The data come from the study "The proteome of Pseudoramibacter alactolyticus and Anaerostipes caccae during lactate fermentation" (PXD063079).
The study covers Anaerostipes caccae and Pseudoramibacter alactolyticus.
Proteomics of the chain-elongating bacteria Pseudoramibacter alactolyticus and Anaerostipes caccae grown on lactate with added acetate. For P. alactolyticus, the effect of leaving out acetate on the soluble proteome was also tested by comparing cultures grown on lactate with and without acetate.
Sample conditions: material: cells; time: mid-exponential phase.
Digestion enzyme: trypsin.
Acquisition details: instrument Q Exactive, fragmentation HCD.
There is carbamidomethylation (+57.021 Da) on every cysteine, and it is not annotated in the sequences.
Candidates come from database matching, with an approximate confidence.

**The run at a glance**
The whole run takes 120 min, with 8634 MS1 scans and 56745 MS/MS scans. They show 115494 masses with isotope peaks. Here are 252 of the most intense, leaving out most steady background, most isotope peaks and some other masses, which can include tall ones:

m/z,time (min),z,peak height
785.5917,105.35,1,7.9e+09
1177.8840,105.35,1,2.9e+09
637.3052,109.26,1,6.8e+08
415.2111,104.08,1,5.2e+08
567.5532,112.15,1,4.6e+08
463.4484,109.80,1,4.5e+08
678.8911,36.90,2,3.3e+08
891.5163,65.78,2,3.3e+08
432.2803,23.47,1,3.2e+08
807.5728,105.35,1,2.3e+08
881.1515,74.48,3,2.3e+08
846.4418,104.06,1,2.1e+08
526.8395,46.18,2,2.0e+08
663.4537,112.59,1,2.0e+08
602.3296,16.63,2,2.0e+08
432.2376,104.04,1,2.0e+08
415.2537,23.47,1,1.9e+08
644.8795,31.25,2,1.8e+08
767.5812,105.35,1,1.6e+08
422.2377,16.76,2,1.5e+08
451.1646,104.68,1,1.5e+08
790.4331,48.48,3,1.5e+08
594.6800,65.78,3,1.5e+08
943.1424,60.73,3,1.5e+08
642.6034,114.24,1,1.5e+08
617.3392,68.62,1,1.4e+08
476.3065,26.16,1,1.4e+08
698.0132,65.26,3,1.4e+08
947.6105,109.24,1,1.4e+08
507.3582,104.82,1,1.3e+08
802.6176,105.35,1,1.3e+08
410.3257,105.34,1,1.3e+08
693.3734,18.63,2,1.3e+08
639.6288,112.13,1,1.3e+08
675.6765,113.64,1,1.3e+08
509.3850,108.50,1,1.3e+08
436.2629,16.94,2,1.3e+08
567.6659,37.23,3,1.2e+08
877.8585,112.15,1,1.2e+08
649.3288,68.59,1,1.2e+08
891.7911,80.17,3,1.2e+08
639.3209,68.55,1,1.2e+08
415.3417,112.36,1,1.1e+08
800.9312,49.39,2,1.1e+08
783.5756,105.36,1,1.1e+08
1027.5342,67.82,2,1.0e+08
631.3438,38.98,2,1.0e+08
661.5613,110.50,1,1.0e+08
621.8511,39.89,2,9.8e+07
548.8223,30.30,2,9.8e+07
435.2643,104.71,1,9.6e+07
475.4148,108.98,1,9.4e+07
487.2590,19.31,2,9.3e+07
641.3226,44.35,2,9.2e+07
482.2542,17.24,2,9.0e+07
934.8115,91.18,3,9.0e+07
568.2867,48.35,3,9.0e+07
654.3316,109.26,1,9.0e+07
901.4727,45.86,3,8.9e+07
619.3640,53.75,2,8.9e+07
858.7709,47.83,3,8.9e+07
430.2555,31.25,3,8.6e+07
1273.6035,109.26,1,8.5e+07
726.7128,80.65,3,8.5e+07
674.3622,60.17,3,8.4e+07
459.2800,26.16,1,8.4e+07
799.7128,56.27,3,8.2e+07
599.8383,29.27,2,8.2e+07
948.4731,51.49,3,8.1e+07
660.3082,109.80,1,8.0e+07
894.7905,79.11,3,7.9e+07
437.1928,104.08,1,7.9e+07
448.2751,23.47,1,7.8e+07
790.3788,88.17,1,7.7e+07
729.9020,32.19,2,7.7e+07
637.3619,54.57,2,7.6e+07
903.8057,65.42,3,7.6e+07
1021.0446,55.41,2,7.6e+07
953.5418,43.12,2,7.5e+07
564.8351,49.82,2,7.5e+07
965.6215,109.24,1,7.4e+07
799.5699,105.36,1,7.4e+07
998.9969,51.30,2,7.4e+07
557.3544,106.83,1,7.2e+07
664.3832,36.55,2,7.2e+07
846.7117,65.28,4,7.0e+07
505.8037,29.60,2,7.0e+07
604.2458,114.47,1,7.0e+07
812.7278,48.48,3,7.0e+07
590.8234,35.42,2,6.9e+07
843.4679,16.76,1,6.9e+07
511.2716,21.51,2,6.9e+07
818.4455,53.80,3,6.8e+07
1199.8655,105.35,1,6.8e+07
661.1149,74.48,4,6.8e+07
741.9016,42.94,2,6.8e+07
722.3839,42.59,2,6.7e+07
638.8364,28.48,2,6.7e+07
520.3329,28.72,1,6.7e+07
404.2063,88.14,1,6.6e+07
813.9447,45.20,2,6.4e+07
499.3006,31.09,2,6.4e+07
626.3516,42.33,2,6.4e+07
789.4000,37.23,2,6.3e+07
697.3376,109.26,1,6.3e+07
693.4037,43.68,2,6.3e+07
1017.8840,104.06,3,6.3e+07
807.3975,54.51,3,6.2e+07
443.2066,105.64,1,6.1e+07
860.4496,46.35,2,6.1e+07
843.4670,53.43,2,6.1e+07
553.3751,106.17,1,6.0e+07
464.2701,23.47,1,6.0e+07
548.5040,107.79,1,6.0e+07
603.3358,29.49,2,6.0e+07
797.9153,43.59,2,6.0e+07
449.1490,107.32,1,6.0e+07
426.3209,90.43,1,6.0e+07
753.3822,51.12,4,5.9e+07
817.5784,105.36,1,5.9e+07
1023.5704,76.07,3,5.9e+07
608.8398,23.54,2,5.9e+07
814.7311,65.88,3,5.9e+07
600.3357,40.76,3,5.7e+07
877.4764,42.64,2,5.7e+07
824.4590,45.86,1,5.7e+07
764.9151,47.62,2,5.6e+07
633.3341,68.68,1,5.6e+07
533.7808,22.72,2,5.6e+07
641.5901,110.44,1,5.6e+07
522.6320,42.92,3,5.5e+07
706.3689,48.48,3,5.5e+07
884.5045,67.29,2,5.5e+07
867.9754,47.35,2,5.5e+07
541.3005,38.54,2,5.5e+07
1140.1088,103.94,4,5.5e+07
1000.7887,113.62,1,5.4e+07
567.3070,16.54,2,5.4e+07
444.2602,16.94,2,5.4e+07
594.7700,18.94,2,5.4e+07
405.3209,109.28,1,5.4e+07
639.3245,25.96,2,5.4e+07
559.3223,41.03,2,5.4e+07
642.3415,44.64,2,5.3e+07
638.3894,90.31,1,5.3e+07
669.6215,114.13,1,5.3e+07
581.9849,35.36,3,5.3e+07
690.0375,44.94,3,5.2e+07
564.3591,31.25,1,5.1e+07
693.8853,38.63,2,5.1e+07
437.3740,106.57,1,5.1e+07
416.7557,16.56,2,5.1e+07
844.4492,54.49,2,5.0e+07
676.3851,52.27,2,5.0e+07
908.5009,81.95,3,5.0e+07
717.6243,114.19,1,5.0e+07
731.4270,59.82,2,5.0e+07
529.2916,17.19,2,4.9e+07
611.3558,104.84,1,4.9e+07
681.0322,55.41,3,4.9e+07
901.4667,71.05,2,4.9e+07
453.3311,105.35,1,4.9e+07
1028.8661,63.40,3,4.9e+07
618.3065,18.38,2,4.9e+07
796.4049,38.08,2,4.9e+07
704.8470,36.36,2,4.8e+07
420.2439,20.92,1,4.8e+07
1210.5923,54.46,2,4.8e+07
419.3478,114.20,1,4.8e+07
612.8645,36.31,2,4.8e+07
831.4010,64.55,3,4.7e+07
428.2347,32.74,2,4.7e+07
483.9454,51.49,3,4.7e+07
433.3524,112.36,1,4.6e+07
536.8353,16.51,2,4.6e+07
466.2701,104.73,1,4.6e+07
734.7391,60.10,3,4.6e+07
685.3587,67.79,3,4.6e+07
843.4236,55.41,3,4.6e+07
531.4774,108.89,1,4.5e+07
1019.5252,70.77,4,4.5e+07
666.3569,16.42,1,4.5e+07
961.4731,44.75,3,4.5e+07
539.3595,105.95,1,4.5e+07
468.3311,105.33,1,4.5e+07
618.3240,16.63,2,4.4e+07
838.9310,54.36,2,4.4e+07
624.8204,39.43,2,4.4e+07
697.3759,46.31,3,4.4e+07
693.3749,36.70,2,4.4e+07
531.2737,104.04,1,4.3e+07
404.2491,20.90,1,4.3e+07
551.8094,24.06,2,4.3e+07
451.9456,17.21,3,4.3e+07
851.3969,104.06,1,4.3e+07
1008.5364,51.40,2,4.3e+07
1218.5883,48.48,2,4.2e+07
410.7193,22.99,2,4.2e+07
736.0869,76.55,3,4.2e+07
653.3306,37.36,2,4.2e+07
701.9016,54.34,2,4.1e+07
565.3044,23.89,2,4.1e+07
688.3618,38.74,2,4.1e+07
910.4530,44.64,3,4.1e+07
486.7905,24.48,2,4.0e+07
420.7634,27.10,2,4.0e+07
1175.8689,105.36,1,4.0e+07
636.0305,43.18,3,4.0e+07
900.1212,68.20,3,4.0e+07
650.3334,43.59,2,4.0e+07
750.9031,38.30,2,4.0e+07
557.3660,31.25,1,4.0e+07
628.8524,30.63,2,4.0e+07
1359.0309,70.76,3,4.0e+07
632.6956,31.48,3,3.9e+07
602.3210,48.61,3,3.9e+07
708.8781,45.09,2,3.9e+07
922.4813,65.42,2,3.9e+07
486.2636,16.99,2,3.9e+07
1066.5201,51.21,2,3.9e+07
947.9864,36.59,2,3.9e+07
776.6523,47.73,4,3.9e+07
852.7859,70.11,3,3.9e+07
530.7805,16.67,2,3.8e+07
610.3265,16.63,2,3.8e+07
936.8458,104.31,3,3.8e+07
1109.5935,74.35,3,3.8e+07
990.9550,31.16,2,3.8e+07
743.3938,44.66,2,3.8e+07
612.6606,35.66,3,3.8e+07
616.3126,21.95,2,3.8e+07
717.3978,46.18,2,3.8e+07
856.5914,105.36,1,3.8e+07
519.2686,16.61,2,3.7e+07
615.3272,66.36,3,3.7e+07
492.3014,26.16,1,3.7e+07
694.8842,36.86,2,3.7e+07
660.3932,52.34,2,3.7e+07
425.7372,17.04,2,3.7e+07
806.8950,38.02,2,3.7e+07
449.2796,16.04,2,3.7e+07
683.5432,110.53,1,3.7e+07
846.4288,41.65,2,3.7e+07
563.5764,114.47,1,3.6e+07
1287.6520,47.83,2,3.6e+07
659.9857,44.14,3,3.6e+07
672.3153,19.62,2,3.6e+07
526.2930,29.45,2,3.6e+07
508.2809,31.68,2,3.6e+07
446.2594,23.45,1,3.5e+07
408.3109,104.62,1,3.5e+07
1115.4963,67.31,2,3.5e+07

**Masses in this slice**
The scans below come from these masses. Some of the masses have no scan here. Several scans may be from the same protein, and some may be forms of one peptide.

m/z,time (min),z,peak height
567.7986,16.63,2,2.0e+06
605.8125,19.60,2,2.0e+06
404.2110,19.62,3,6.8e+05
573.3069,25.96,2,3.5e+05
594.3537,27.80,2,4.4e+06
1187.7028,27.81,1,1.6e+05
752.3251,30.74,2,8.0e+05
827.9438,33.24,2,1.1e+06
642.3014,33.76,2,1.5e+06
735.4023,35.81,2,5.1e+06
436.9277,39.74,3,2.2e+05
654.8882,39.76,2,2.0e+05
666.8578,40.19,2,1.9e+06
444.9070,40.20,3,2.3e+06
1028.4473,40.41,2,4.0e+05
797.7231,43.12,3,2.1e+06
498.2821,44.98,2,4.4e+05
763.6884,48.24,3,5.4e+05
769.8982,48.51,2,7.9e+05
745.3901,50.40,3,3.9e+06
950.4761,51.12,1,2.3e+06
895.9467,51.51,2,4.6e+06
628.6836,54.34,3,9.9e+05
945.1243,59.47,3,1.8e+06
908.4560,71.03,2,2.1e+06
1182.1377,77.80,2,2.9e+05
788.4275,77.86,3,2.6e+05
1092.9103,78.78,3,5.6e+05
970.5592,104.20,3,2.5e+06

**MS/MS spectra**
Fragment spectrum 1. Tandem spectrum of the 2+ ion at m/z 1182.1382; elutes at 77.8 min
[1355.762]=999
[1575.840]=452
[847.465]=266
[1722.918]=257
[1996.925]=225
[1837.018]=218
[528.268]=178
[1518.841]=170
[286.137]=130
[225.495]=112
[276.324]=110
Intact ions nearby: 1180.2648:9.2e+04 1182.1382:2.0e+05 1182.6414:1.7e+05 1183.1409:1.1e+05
Rank 1: EGVEIIFGYPGGALLPIYDALR, probability 90%
Source protein: Acetolactate synthase (ilvB, E6MJA5)
Interpreted peaks:
847.465  y7+
1355.762  y13+
1518.841  y14+
1575.840  y15+
1722.918  y16+
286.137  b3+
528.268  b5+

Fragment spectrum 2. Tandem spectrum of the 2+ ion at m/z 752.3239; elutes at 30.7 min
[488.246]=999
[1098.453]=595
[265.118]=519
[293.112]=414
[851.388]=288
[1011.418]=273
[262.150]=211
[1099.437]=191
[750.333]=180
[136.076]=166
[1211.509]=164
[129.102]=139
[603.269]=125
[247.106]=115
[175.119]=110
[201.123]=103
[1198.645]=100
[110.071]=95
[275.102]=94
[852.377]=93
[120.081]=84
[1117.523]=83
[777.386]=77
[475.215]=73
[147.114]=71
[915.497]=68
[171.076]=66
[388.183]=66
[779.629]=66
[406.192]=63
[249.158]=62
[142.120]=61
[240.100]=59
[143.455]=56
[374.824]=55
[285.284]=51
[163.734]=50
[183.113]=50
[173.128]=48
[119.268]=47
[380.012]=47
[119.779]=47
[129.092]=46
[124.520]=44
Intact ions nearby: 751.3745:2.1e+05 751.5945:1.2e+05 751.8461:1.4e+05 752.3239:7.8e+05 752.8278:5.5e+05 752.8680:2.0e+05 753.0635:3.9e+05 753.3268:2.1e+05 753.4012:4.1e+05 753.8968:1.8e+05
Rank 1: EYLSCTFDPESR, probability 99%
Source protein: Sugar-phosphate isomerase, RpiB/LacA/LacB family (HMP0721_1692, E6MHY7)
Interpreted peaks:
175.119  y1+
262.150  y2+
488.246  y4+
603.269  y5+
750.333  y6+
851.388  y7+
1011.418  y8+
1098.453  y9+
293.112  b2+
406.192  b3+
275.102  b2-H2O+
388.183  b3-H2O+
475.215  b4-H2O+
265.118  a2+
173.128  internal LS-CO
183.113  internal LS-H2O
201.123  internal LS
120.081  imm(F)
136.076  imm(Y)

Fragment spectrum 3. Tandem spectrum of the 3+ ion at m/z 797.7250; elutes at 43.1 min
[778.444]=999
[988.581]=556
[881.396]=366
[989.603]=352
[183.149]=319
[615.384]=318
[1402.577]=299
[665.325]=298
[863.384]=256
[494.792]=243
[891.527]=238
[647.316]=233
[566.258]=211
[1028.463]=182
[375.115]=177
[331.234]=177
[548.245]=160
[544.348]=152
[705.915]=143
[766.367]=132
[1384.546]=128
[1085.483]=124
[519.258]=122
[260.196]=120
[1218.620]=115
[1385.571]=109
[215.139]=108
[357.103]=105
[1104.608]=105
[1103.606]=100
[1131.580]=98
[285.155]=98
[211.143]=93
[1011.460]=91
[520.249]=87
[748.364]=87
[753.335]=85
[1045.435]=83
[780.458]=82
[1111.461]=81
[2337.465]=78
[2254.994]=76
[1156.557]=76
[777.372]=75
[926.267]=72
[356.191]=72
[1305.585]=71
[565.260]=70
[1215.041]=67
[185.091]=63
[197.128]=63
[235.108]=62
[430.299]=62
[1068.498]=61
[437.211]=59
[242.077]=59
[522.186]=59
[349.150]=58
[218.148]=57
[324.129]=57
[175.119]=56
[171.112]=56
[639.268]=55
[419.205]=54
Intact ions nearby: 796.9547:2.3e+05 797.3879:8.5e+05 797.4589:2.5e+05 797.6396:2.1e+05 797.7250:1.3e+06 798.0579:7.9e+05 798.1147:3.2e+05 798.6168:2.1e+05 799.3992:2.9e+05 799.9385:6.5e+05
Rank 1: ELGHEVTDFGSDDPIYANVAIK isolated at M+1, probability 99%
Source protein: Sugar-phosphate isomerase, RpiB/LacA/LacB family (HMP0721_1692, E6MHY7)
Interpreted peaks:
260.196  y2+
331.234  y3+
430.299  y4+
544.348  y5+
615.384  y6+
778.444  y7+
891.527  y8+
988.581  y9+
494.792  y9++
1103.606  y10+
1218.620  y11+
437.211  b4+
566.258  b5+
665.325  b6+
766.367  b7+
881.396  b8+
1028.463  b9+
1085.483  b10+
1402.577  b13+
419.205  b4-H2O+
548.245  b5-H2O+
647.316  b6-H2O+
748.364  b7-H2O+
863.384  b8-H2O+
1384.546  b13-H2O+
215.139  a2+
171.112  internal LG
183.149  internal PI-CO
211.143  internal PI
235.108  internal YA
285.155  internal ANV
324.129  internal GHE
349.150  internal YAN
356.191  internal ANVA
375.115  internal GSDD
1104.608  y10+ isotope

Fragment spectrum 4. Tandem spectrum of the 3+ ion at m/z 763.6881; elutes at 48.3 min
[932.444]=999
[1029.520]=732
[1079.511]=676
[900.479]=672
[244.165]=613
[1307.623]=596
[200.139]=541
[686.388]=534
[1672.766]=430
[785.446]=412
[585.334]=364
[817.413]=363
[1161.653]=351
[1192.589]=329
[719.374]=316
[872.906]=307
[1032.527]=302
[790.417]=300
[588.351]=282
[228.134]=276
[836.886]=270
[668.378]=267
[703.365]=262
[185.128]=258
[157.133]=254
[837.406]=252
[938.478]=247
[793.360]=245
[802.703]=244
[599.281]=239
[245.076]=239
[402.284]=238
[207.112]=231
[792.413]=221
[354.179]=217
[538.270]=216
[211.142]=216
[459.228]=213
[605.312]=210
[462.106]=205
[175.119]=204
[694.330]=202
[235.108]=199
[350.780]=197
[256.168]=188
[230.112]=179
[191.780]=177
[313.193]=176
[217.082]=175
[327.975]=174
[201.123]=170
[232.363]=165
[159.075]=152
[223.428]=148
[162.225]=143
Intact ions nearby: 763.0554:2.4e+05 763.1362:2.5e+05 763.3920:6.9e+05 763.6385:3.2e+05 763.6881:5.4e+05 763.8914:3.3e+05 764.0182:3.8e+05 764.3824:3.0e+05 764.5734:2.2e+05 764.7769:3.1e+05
Rank 1: GTTGTQASFMDLFDNDADKVR, probability 99%
Source protein: Adenylosuccinate lyase (purB, E6MGQ6)
Interpreted peaks:
175.119  y1+
402.284  y3+
588.351  y5+
703.365  y6+
817.413  y7+
932.444  y8+
1079.511  y9+
1192.589  y10+
1307.623  y11+
793.360  y13++
1672.766  y14+
836.886  y14++
159.075  b2+
599.281  b7-H2O+

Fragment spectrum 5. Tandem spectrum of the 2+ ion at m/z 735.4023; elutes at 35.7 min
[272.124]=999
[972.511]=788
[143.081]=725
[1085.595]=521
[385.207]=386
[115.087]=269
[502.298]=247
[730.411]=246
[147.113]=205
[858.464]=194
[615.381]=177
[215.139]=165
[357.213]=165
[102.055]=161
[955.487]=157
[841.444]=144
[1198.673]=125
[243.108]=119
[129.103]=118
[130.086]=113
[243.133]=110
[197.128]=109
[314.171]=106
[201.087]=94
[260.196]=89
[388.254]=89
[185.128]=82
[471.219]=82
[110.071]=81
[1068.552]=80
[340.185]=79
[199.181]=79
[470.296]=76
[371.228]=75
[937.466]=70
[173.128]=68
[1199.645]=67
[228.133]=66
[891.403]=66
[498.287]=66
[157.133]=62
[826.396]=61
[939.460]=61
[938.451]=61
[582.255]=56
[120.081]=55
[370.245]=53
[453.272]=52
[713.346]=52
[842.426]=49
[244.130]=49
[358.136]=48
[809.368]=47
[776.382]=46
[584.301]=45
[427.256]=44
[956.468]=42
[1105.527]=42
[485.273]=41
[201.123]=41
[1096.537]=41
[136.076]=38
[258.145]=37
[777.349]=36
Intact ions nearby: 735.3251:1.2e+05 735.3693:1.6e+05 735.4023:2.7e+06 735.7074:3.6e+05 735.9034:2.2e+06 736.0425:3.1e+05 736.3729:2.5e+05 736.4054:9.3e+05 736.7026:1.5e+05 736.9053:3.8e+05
Rank 1: AAELLNQDLNQLK, probability 99%
Source protein: Acetate kinase (ackA, E6MEM9)
Interpreted peaks:
147.113  y1+
260.196  y2+
388.254  y3+
502.298  y4+
615.381  y5+
730.411  y6+
858.464  y7+
972.511  y8+
1085.595  y9+
1198.673  y10+
143.081  b2+
272.124  b3+
385.207  b4+
498.287  b5+
129.103  y1-H2O+
130.086  y1-NH3+
370.245  y3-H2O+
371.228  y3-NH3+
485.273  y4-NH3+
841.444  y7-NH3+
955.487  y8-NH3+
115.087  a2+
244.130  a3+
357.213  a4+
470.296  a5+
201.087  internal AE
215.139  internal EL-CO
228.133  internal LN
243.108  internal NQ
243.133  internal EL
314.171  internal AEL
358.136  internal NQD
427.256  internal AELL
471.219  internal LNQD
102.055  imm(E)

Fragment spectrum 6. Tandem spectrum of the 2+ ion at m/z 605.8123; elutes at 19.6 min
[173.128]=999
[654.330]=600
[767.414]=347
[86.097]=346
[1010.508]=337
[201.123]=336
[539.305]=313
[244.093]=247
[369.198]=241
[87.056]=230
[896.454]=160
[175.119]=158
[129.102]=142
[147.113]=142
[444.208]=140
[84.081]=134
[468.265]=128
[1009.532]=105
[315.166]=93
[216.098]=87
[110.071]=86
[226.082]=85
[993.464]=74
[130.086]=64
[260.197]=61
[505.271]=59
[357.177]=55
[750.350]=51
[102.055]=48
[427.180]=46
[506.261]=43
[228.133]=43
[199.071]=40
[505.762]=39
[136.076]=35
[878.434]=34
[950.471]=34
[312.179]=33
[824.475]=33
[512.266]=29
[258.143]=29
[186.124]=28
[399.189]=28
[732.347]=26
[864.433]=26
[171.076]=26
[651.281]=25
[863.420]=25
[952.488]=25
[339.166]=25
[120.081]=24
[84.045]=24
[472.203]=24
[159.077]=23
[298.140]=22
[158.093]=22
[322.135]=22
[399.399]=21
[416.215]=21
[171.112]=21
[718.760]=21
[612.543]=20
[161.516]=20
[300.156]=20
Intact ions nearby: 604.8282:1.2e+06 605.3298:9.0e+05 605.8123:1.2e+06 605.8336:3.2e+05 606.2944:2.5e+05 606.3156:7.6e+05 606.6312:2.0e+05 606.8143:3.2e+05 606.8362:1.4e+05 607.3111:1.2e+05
Rank 1: SLNEIDAVGHR, probability 99%
Source protein: Acetate kinase (ackA, E6MEM9)
Interpreted peaks:
175.119  y1+
312.179  y2+
369.198  y3+
468.265  y4+
539.305  y5+
654.330  y6+
767.414  y7+
896.454  y8+
1010.508  y9+
201.123  b2+
315.166  b3+
444.208  b4+
158.093  y1-NH3+
993.464  y9-NH3+
298.140  b3-NH3+
427.180  b4-NH3+
173.128  a2+
416.215  a4+
171.112  internal AV
216.098  internal NE-CO
226.082  internal NE-H2O
228.133  internal LN
244.093  internal NE
300.156  internal IDA
339.166  internal LNE-H2O
357.177  internal LNE
472.203  internal NEID
84.045  imm(E-H2O)
86.097  imm(L/I)
87.056  imm(N)
102.055  imm(E)
110.071  imm(H)

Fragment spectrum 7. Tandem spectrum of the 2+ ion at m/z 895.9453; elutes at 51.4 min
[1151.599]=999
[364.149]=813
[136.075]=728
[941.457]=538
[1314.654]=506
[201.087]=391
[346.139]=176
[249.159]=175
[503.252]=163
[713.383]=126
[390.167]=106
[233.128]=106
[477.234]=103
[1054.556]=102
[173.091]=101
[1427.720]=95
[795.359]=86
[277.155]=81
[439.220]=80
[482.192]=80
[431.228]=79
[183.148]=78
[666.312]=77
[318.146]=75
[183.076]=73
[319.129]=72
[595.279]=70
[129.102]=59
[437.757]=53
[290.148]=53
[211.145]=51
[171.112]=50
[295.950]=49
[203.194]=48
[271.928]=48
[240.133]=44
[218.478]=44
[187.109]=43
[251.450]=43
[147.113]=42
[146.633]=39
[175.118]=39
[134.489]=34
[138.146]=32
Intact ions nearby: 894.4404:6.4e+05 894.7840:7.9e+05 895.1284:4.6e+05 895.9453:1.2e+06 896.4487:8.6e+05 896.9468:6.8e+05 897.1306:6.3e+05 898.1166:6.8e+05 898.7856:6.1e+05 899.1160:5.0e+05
Rank 1: EAYIYPLPYELYEK, probability 99%
Source protein: Acetate kinase (ackA, E6MEM9)
Interpreted peaks:
147.113  y1+
439.220  y3+
941.457  y7+
1054.556  y8+
1151.599  y9+
1314.654  y10+
1427.720  y11+
201.087  b2+
364.149  b3+
477.234  b4+
129.102  y1-H2O+
183.076  b2-H2O+
346.139  b3-H2O+
173.091  a2+
183.148  internal PL-CO
211.145  internal PL
249.159  internal YI-CO
277.155  internal YI
390.167  internal PYE
503.252  internal LPYE
666.312  internal PYELY
713.383  internal PLPYEL
795.359  internal PYELYE
136.075  imm(Y)

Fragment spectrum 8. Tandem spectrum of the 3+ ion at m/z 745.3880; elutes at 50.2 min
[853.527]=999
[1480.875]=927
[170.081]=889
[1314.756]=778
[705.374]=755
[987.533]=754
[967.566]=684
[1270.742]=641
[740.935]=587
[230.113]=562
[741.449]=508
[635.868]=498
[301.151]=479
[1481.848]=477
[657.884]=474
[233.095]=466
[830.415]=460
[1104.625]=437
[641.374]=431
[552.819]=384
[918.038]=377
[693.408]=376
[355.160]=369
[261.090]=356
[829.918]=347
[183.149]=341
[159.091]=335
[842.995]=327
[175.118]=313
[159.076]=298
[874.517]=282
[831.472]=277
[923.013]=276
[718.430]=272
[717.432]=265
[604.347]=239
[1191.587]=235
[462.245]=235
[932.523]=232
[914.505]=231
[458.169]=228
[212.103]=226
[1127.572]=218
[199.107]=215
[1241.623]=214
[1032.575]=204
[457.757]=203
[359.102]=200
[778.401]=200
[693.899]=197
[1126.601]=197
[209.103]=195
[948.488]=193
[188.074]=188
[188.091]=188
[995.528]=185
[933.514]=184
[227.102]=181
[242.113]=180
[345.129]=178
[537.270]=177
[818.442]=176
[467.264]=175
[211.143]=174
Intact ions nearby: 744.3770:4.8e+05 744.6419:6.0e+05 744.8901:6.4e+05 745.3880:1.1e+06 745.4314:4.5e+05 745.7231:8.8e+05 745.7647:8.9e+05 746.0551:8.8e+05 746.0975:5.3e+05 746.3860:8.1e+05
Rank 1: MEECSVLAPLHNPANLIGIR, probability 90%
Source protein: Acetate kinase (ackA, E6MEM9)
Interpreted peaks:
175.118  y1+
853.527  y8+
967.566  y9+
1104.625  y10+
552.819  y10++
1314.756  y12+
657.884  y12++
693.408  y13++
842.995  y16++
923.013  y17++
987.533  y18++
261.090  b2+
1481.848  y14-NH3+
914.505  y17-NH3++
233.095  a2+
462.245  internal PLHN

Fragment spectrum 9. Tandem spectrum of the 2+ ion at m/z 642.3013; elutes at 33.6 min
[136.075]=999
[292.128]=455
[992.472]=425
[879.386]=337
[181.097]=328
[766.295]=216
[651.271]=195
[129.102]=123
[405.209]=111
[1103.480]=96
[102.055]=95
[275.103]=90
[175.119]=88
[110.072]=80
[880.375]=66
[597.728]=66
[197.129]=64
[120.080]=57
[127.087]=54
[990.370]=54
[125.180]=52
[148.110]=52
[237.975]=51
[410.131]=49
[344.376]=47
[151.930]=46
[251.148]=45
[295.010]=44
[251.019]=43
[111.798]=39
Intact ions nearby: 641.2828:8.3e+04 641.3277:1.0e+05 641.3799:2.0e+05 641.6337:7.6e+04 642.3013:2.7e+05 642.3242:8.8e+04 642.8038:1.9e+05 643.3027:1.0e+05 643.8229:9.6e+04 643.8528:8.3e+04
Rank 1: YQLLDMDTER, probability 99%
Source protein: Acetate kinase (ackA, E6MEM9)
Interpreted peaks:
175.119  y1+
651.271  y5+
766.295  y6+
992.472  y8+
292.128  b2+
405.209  b3+
879.386  b7+
1103.480  y9-NH3+
275.103  b2-NH3+
102.055  imm(E)
136.075  imm(Y)

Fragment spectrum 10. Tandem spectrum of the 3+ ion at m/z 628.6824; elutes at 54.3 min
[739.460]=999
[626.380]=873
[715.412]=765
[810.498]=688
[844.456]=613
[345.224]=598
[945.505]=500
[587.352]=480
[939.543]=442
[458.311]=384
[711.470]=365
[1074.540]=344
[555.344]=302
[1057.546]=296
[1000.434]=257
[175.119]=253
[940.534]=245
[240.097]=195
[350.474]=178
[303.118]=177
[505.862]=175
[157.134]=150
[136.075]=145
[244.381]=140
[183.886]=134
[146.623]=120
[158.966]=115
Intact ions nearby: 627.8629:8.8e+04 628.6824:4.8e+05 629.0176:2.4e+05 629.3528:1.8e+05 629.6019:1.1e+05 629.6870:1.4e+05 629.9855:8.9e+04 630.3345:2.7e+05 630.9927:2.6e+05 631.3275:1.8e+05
Rank 1: RLWVALAETEQELGLR, probability 99%
Source protein: Adenylosuccinate lyase (purB, E6MGQ6)
Interpreted peaks:
175.119  y1+
345.224  y3+
458.311  y4+
587.352  y5+
715.412  y6+
844.456  y7+
945.505  y8+
1074.540  y9+
555.344  b4+
626.380  b5+
739.460  b6+
810.498  b7+
939.543  b8+
711.470  a6+

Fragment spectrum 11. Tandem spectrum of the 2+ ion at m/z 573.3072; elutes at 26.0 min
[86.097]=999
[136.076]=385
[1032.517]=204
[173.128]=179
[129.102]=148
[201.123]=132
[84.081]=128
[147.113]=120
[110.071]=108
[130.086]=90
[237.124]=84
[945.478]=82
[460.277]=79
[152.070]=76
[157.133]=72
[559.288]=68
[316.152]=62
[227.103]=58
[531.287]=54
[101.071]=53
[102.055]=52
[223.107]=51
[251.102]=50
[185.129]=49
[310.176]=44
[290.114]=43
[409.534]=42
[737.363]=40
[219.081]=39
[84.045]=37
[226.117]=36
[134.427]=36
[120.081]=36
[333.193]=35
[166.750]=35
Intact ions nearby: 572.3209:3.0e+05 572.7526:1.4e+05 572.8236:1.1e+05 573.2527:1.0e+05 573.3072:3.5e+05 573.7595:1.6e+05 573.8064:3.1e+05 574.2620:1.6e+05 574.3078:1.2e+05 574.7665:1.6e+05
Rank 1: ISDEQIAELK, probability 85%
Source protein: Adenylosuccinate lyase (purB, E6MGQ6)
Interpreted peaks:
147.113  y1+
460.277  y4+
945.478  y8+
1032.517  y9+
201.123  b2+
316.152  b3+
129.102  y1-H2O+
130.086  y1-NH3+
173.128  a2+
157.133  internal IA-CO
185.129  internal IA
84.045  imm(E-H2O)
84.081  imm(K-NH3)
86.097  imm(L/I)
101.071  imm(Q)
102.055  imm(E)

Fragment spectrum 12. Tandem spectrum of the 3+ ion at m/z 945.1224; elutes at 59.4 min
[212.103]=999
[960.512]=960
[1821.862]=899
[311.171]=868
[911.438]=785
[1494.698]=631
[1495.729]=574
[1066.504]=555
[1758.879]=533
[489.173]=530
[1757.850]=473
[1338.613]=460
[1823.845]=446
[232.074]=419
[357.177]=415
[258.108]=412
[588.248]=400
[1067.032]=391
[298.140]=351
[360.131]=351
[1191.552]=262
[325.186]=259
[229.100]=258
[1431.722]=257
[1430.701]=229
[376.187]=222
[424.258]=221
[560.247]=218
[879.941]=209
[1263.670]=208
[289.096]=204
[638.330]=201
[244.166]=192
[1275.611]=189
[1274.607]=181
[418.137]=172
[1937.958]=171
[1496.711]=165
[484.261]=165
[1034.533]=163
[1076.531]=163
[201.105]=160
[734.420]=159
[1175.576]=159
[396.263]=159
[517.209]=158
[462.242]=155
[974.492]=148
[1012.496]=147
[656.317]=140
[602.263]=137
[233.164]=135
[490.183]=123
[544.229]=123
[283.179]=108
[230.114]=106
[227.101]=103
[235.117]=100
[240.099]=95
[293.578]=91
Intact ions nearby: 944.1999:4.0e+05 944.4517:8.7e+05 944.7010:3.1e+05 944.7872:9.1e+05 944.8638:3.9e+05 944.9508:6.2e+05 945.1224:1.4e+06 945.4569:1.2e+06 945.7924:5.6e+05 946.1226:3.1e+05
Rank 1: ACQEVLPNVPMVGVFDTAFHQTM[Oxidation]PK isolated at M+1, probability 80%; ACQEVLPNVPMVGVFDTAFH[Oxidation]QTMPK isolated at M+1, probability 5%
Source protein: Acetate kinase (ackA, E6MEM9)
Interpreted peaks (top candidate):
244.166  y2+
1076.531  y9+
1191.552  y10+
1338.613  y11+
1494.698  y13+
1821.862  y16+
911.438  y16++
1066.504  y19++
232.074  b2+
360.131  b3+
489.173  b4+
588.248  b5+
1274.607  y11-CH4SO+
1430.701  y13-CH4SO+
560.247  a5+
311.171  internal PNV
325.186  internal LPN
357.177  internal QEV
418.137  internal CQE
424.258  internal VLPN
484.261  internal PMVGV
517.209  internal CQEV
638.330  internal PNVPMV
1275.611  y11-CH4SO+ isotope

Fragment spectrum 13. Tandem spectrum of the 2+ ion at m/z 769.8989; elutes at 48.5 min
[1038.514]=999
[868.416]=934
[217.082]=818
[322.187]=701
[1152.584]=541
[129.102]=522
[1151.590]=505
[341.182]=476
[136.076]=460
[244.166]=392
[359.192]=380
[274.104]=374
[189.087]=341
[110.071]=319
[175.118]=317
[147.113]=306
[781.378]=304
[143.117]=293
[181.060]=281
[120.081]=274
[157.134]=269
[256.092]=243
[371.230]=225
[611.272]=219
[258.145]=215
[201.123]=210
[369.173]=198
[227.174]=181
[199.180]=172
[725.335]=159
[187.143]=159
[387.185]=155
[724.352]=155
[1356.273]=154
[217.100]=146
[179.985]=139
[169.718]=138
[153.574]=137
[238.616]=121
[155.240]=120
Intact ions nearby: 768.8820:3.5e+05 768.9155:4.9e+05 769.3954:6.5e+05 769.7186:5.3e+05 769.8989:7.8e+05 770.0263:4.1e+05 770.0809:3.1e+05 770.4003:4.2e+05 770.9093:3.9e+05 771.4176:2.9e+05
Rank 1: ESGILGISGISSDFR isolated at M+1, probability 99%
Source protein: Acetate kinase (ackA, E6MEM9)
Interpreted peaks:
175.118  y1+
322.187  y2+
611.272  y5+
724.352  y6+
781.378  y7+
868.416  y8+
1038.514  y10+
1151.590  y11+
217.082  b2+
274.104  b3+
387.185  b4+
256.092  b3-H2O+
369.173  b4-H2O+
189.087  a2+
359.192  a4+
199.180  internal IL-CO
201.123  internal IS
227.174  internal IL
258.145  internal SGI
371.230  internal SGIL
120.081  imm(F)
1152.584  y11+ isotope

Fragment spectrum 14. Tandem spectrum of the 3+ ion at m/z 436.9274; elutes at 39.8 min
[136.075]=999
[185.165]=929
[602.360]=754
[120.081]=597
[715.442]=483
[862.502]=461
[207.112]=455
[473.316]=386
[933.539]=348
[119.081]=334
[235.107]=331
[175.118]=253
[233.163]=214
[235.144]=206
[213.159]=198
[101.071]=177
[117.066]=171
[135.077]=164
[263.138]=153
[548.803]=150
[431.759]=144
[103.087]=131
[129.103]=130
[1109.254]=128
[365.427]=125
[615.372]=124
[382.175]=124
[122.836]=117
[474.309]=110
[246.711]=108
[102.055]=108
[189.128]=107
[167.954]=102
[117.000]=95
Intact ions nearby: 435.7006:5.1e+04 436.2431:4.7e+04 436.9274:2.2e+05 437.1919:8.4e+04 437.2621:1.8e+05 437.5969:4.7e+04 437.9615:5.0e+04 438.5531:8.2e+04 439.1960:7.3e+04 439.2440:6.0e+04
Rank 1: IVYAFIEGLKR, probability 99%
Source protein: Phosphoglucomutase/phosphomannomutase, alpha/beta/alpha domain II (HMP0721_0453, E6MEM0)
Interpreted peaks:
175.118  y1+
473.316  y4+
602.360  y5+
715.442  y6+
862.502  y7+
431.759  y7++
933.539  y8+
548.803  y9++
213.159  b2+
185.165  a2+
207.112  internal YA-CO
235.107  internal YA
235.144  internal VY-CO
263.138  internal VY
382.175  internal YAF
102.055  imm(E)
120.081  imm(F)
136.075  imm(Y)

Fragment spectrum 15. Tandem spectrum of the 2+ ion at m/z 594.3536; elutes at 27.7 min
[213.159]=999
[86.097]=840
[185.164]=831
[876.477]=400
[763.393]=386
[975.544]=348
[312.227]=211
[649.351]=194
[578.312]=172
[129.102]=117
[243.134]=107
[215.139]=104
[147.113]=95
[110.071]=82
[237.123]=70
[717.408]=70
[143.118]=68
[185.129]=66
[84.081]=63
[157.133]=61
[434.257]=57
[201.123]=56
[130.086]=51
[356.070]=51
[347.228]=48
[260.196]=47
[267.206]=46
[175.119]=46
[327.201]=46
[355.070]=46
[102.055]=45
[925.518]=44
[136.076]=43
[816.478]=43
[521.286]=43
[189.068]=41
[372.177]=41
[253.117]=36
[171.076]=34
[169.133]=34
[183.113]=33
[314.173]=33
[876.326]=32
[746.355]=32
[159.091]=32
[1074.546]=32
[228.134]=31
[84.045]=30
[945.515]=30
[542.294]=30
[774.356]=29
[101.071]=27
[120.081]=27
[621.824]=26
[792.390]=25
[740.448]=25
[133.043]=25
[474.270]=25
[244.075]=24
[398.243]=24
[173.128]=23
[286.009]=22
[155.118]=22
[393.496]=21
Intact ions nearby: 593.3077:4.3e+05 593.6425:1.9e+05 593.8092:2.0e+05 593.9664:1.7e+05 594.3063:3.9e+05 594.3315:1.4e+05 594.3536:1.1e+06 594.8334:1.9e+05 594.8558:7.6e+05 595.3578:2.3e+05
Rank 1: VLVINAGSSSLK, probability 99%
Source protein: Acetate kinase (ackA, E6MEM9)
Interpreted peaks:
147.113  y1+
260.196  y2+
347.228  y3+
434.257  y4+
521.286  y5+
578.312  y6+
649.351  y7+
763.393  y8+
876.477  y9+
975.544  y10+
213.159  b2+
312.227  b3+
129.102  y1-H2O+
130.086  y1-NH3+
185.164  a2+
173.128  internal SL-CO
183.113  internal SL-H2O
201.123  internal SL
228.134  internal IN
327.201  internal VIN
84.081  imm(K-NH3)
86.097  imm(L/I)

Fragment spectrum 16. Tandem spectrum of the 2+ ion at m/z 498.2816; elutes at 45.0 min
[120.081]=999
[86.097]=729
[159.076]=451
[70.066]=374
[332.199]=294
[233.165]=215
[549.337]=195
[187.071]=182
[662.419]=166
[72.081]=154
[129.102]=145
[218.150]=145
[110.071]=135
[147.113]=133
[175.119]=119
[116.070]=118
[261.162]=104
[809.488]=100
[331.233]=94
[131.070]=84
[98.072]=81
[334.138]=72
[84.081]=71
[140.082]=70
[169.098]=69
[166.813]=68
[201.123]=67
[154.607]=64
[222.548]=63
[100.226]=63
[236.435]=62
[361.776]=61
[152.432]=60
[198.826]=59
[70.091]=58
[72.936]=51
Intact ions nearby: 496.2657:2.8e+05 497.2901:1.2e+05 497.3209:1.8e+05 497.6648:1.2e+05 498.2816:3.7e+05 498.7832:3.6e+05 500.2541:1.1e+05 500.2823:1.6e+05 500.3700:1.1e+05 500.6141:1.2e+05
Rank 1: DAFIAFIAK, probability 99%
Source protein: Phosphoglucomutase/phosphomannomutase, alpha/beta/alpha domain II (HMP0721_0453, E6MEM0)
Interpreted peaks:
147.113  y1+
218.150  y2+
331.233  y3+
549.337  y5+
662.419  y6+
809.488  y7+
187.071  b2+
334.138  b3+
129.102  y1-H2O+
201.123  y2-NH3+
159.076  a2+
84.081  imm(K-NH3)
86.097  imm(L/I)
120.081  imm(F)

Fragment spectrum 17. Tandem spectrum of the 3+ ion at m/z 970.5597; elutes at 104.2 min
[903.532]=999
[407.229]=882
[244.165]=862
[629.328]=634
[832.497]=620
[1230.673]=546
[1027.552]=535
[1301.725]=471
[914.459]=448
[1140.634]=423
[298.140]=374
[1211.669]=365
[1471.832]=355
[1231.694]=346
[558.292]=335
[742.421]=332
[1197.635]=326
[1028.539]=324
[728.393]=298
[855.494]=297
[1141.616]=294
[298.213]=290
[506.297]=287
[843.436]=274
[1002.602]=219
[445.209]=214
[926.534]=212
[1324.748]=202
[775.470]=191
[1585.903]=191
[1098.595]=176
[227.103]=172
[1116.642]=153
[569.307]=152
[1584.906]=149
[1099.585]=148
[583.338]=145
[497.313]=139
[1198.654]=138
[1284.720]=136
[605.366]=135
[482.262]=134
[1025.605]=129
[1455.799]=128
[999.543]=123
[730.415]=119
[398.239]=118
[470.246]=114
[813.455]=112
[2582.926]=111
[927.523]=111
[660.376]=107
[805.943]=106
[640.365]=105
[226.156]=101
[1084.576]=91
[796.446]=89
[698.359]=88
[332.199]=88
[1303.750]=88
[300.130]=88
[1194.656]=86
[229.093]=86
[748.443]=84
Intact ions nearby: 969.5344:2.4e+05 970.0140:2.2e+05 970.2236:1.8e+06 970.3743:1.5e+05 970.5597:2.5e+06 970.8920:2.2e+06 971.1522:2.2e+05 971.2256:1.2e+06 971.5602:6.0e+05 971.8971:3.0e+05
Rank 1: IAIPEAFLAVDAIIGIANNVAGGLVVYPK isolated at M+1, probability 99%
Source protein: Adenylosuccinate lyase (purB, E6MGQ6)
Interpreted peaks:
244.165  y2+
407.229  y3+
506.297  y4+
605.366  y5+
775.470  y7+
832.497  y8+
903.532  y9+
1002.602  y10+
1116.642  y11+
1230.673  y12+
1301.725  y13+
1471.832  y15+
1584.906  y16+
298.213  b3+
742.421  b7+
855.494  b8+
926.534  b9+
1025.605  b10+
1140.634  b11+
1211.669  b12+
1324.748  b13+
226.156  y2-H2O+
227.103  internal PE
229.093  internal NN
298.140  internal PEA
300.130  internal ANN
332.199  internal AFL
445.209  internal PEAF
558.292  internal PEAFL
629.328  internal PEAFLA
1585.903  y16+ isotope

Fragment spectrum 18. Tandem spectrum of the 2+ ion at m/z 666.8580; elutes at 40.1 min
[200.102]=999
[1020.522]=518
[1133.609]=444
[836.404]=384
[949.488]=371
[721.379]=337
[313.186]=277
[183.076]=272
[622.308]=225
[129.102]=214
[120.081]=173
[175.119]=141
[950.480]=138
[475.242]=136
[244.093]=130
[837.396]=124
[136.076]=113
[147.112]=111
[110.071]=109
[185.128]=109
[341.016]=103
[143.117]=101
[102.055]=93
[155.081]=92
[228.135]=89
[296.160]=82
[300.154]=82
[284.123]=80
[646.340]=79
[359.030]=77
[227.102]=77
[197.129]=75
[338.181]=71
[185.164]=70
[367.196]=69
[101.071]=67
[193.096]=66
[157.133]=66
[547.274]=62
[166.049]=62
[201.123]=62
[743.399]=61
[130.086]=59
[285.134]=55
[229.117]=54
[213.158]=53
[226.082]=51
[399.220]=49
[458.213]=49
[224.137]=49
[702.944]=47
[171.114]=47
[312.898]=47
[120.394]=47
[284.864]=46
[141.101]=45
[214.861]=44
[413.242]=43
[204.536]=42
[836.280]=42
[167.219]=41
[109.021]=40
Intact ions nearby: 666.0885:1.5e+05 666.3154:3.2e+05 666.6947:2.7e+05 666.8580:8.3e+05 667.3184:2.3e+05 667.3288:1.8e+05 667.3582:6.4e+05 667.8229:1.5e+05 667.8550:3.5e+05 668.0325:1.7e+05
Rank 1: AQLALDVFHYR, probability 99%
Source protein: Acetate kinase (ackA, E6MEM9)
Interpreted peaks:
175.119  y1+
338.181  y2+
475.242  y3+
622.308  y4+
721.379  y5+
836.404  y6+
949.488  y7+
1020.522  y8+
1133.609  y9+
200.102  b2+
313.186  b3+
458.213  y3-NH3+
183.076  b2-NH3+
296.160  b3-NH3+
367.196  b4-NH3+
157.133  internal LA-CO
185.128  internal LA
201.123  internal LD-CO
229.117  internal LD
285.134  internal FH
300.154  internal ALD
399.220  internal ALDV
413.242  internal LALD
101.071  imm(Q)
110.071  imm(H)
120.081  imm(F)
136.076  imm(Y)

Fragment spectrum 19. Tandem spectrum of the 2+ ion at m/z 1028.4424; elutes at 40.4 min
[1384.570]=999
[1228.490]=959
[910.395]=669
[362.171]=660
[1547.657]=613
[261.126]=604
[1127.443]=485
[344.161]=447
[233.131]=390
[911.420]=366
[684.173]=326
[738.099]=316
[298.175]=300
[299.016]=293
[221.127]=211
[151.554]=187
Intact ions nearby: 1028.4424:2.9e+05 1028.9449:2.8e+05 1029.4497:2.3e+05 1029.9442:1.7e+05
Rank 1: M[Oxidation]ITFYGVTGCPDCEYVK, probability 90%
Source protein: Glutaredoxin domain-containing protein (HMP0721_1363, E6MH78)
Interpreted peaks:
910.395  y7+
1127.443  y9+
1228.490  y10+
1384.570  y12+
1547.657  y13+
261.126  b2+
362.171  b3+
298.175  b3-CH4SO+
344.161  b3-H2O+
911.420  b8-H2O+
233.131  a2+

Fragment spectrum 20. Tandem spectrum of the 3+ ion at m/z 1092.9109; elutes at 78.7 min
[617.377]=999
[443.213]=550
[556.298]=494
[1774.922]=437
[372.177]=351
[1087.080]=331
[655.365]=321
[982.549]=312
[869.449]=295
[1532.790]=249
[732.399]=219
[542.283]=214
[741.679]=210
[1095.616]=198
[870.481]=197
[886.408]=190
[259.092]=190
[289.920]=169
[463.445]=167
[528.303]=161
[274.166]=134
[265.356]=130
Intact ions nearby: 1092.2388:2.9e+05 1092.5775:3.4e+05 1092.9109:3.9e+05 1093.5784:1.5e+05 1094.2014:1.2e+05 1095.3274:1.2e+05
Rank 1: ALEEIVIDGYPTTVELCYLILHDPVFVR isolated at M+2, probability 90%
Source protein: Biotin carboxylase (accC, E6MHW6)
Interpreted peaks:
617.377  y5+
732.399  y6+
869.449  y7+
982.549  y8+
1095.616  y9+
443.213  b4+
556.298  b5+
655.365  b6+
528.303  a5+
259.092  internal EE
372.177  internal LEE

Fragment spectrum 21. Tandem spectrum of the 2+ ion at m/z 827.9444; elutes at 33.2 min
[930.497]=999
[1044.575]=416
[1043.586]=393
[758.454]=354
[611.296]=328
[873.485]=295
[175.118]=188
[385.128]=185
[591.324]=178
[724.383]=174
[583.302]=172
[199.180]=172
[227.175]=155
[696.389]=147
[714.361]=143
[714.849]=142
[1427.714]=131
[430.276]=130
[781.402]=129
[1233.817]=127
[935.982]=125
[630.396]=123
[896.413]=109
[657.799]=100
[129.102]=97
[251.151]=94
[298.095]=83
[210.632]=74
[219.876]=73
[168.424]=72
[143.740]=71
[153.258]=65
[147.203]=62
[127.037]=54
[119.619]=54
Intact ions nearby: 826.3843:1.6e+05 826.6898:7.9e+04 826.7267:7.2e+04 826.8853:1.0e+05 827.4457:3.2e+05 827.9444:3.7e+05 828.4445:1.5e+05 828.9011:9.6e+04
Rank 1: LISCHLGN[Deamidated]GASIAAIR isolated at M+1, probability 90%
Source protein: Acetate kinase (ackA, E6MEM9)
Interpreted peaks:
175.118  y1+
430.276  y4+
630.396  y6+
758.454  y8+
873.485  y9+
930.497  y10+
1043.586  y11+
1427.714  y14+
714.361  y14++
227.175  b2+
611.296  b5+
724.383  b6+
781.402  b7+
896.413  b8+
199.180  a2+
583.302  a5+
696.389  a6+
251.151  internal HL
298.095  internal CH
385.128  internal SCH

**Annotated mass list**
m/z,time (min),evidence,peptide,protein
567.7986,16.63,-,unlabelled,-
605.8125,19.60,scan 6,SLNEIDAVGHR,ackA
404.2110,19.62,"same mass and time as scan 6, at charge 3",SLNEIDAVGHR,ackA
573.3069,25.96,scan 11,ISDEQIAELK,purB
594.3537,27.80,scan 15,VLVINAGSSSLK,ackA
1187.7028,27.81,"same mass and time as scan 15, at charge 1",VLVINAGSSSLK,ackA
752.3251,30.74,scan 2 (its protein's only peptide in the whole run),EYLSCTFDPESR,"Sugar-phosphate isomerase, RpiB/LacA/LacB family (E6MHY7) (rests on one peptide)"
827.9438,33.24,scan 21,LISCHLGN[Deamidated]GASIAAIR isolated at M+1,ackA
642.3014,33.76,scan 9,YQLLDMDTER,ackA
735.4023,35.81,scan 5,AAELLNQDLNQLK,ackA
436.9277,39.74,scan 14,IVYAFIEGLKR,"Phosphoglucomutase/phosphomannomutase, alpha/beta/alpha domain II (E6MEM0)"
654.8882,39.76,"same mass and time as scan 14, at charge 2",IVYAFIEGLKR,"Phosphoglucomutase/phosphomannomutase, alpha/beta/alpha domain II (E6MEM0)"
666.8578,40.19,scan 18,AQLALDVFHYR,ackA
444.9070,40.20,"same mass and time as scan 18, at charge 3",AQLALDVFHYR,ackA
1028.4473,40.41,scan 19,M[Oxidation]ITFYGVTGCPDCEYVK,Glutaredoxin domain-containing protein (E6MH78)
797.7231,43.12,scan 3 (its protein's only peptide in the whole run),ELGHEVTDFGSDDPIYANVAIK isolated at M+1,"Sugar-phosphate isomerase, RpiB/LacA/LacB family (E6MHY7) (rests on one peptide)"
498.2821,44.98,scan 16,DAFIAFIAK,"Phosphoglucomutase/phosphomannomutase, alpha/beta/alpha domain II (E6MEM0)"
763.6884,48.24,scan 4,GTTGTQASFMDLFDNDADKVR,purB
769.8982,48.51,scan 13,ESGILGISGISSDFR isolated at M+1,ackA
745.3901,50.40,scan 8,MEECSVLAPLHNPANLIGIR,ackA
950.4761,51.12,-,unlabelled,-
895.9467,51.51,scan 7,EAYIYPLPYELYEK,ackA
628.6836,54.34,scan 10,RLWVALAETEQELGLR,purB
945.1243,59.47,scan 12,ACQEVLPNVPMVGVFDTAFHQTM[Oxidation]PK isolated at M+1 (site uncertain),ackA
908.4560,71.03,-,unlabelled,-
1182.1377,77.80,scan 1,EGVEIIFGYPGGALLPIYDALR,ilvB
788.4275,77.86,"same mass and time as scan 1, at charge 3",EGVEIIFGYPGGALLPIYDALR,ilvB
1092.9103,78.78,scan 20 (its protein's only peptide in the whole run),ALEEIVIDGYPTTVELCYLILHDPVFVR isolated at M+2,accC (rests on one peptide)
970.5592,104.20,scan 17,IAIPEAFLAVDAIIGIANNVAGGLVVYPK isolated at M+1,purB

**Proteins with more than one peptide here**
- Scans 2 and 3: 2 peptides of Sugar-phosphate isomerase, RpiB/LacA/LacB family (HMP0721_1692, E6MHY7). These scans cover residues 24-45 and 119-130 of its 146 residues.
- Scans 4, 10, 11 and 17: 4 peptides of Adenylosuccinate lyase (purB, E6MGQ6). These scans cover residues 34-59, 193-213 and 332-360 of its 478 residues.
- Scans 5, 6, 7, 8, 9, 12, 13, 15, 18 and 21: 10 peptides of Acetate kinase (ackA, E6MEM9). These scans cover residues 3-24, 81-91, 113-171, 191-219, 270-284 and 297-307 of its 398 residues.
- Scans 14 and 16: 2 peptides of Phosphoglucomutase/phosphomannomutase, alpha/beta/alpha domain II (HMP0721_0453, E6MEM0). These scans cover residues 38-48 and 277-285 of its 494 residues.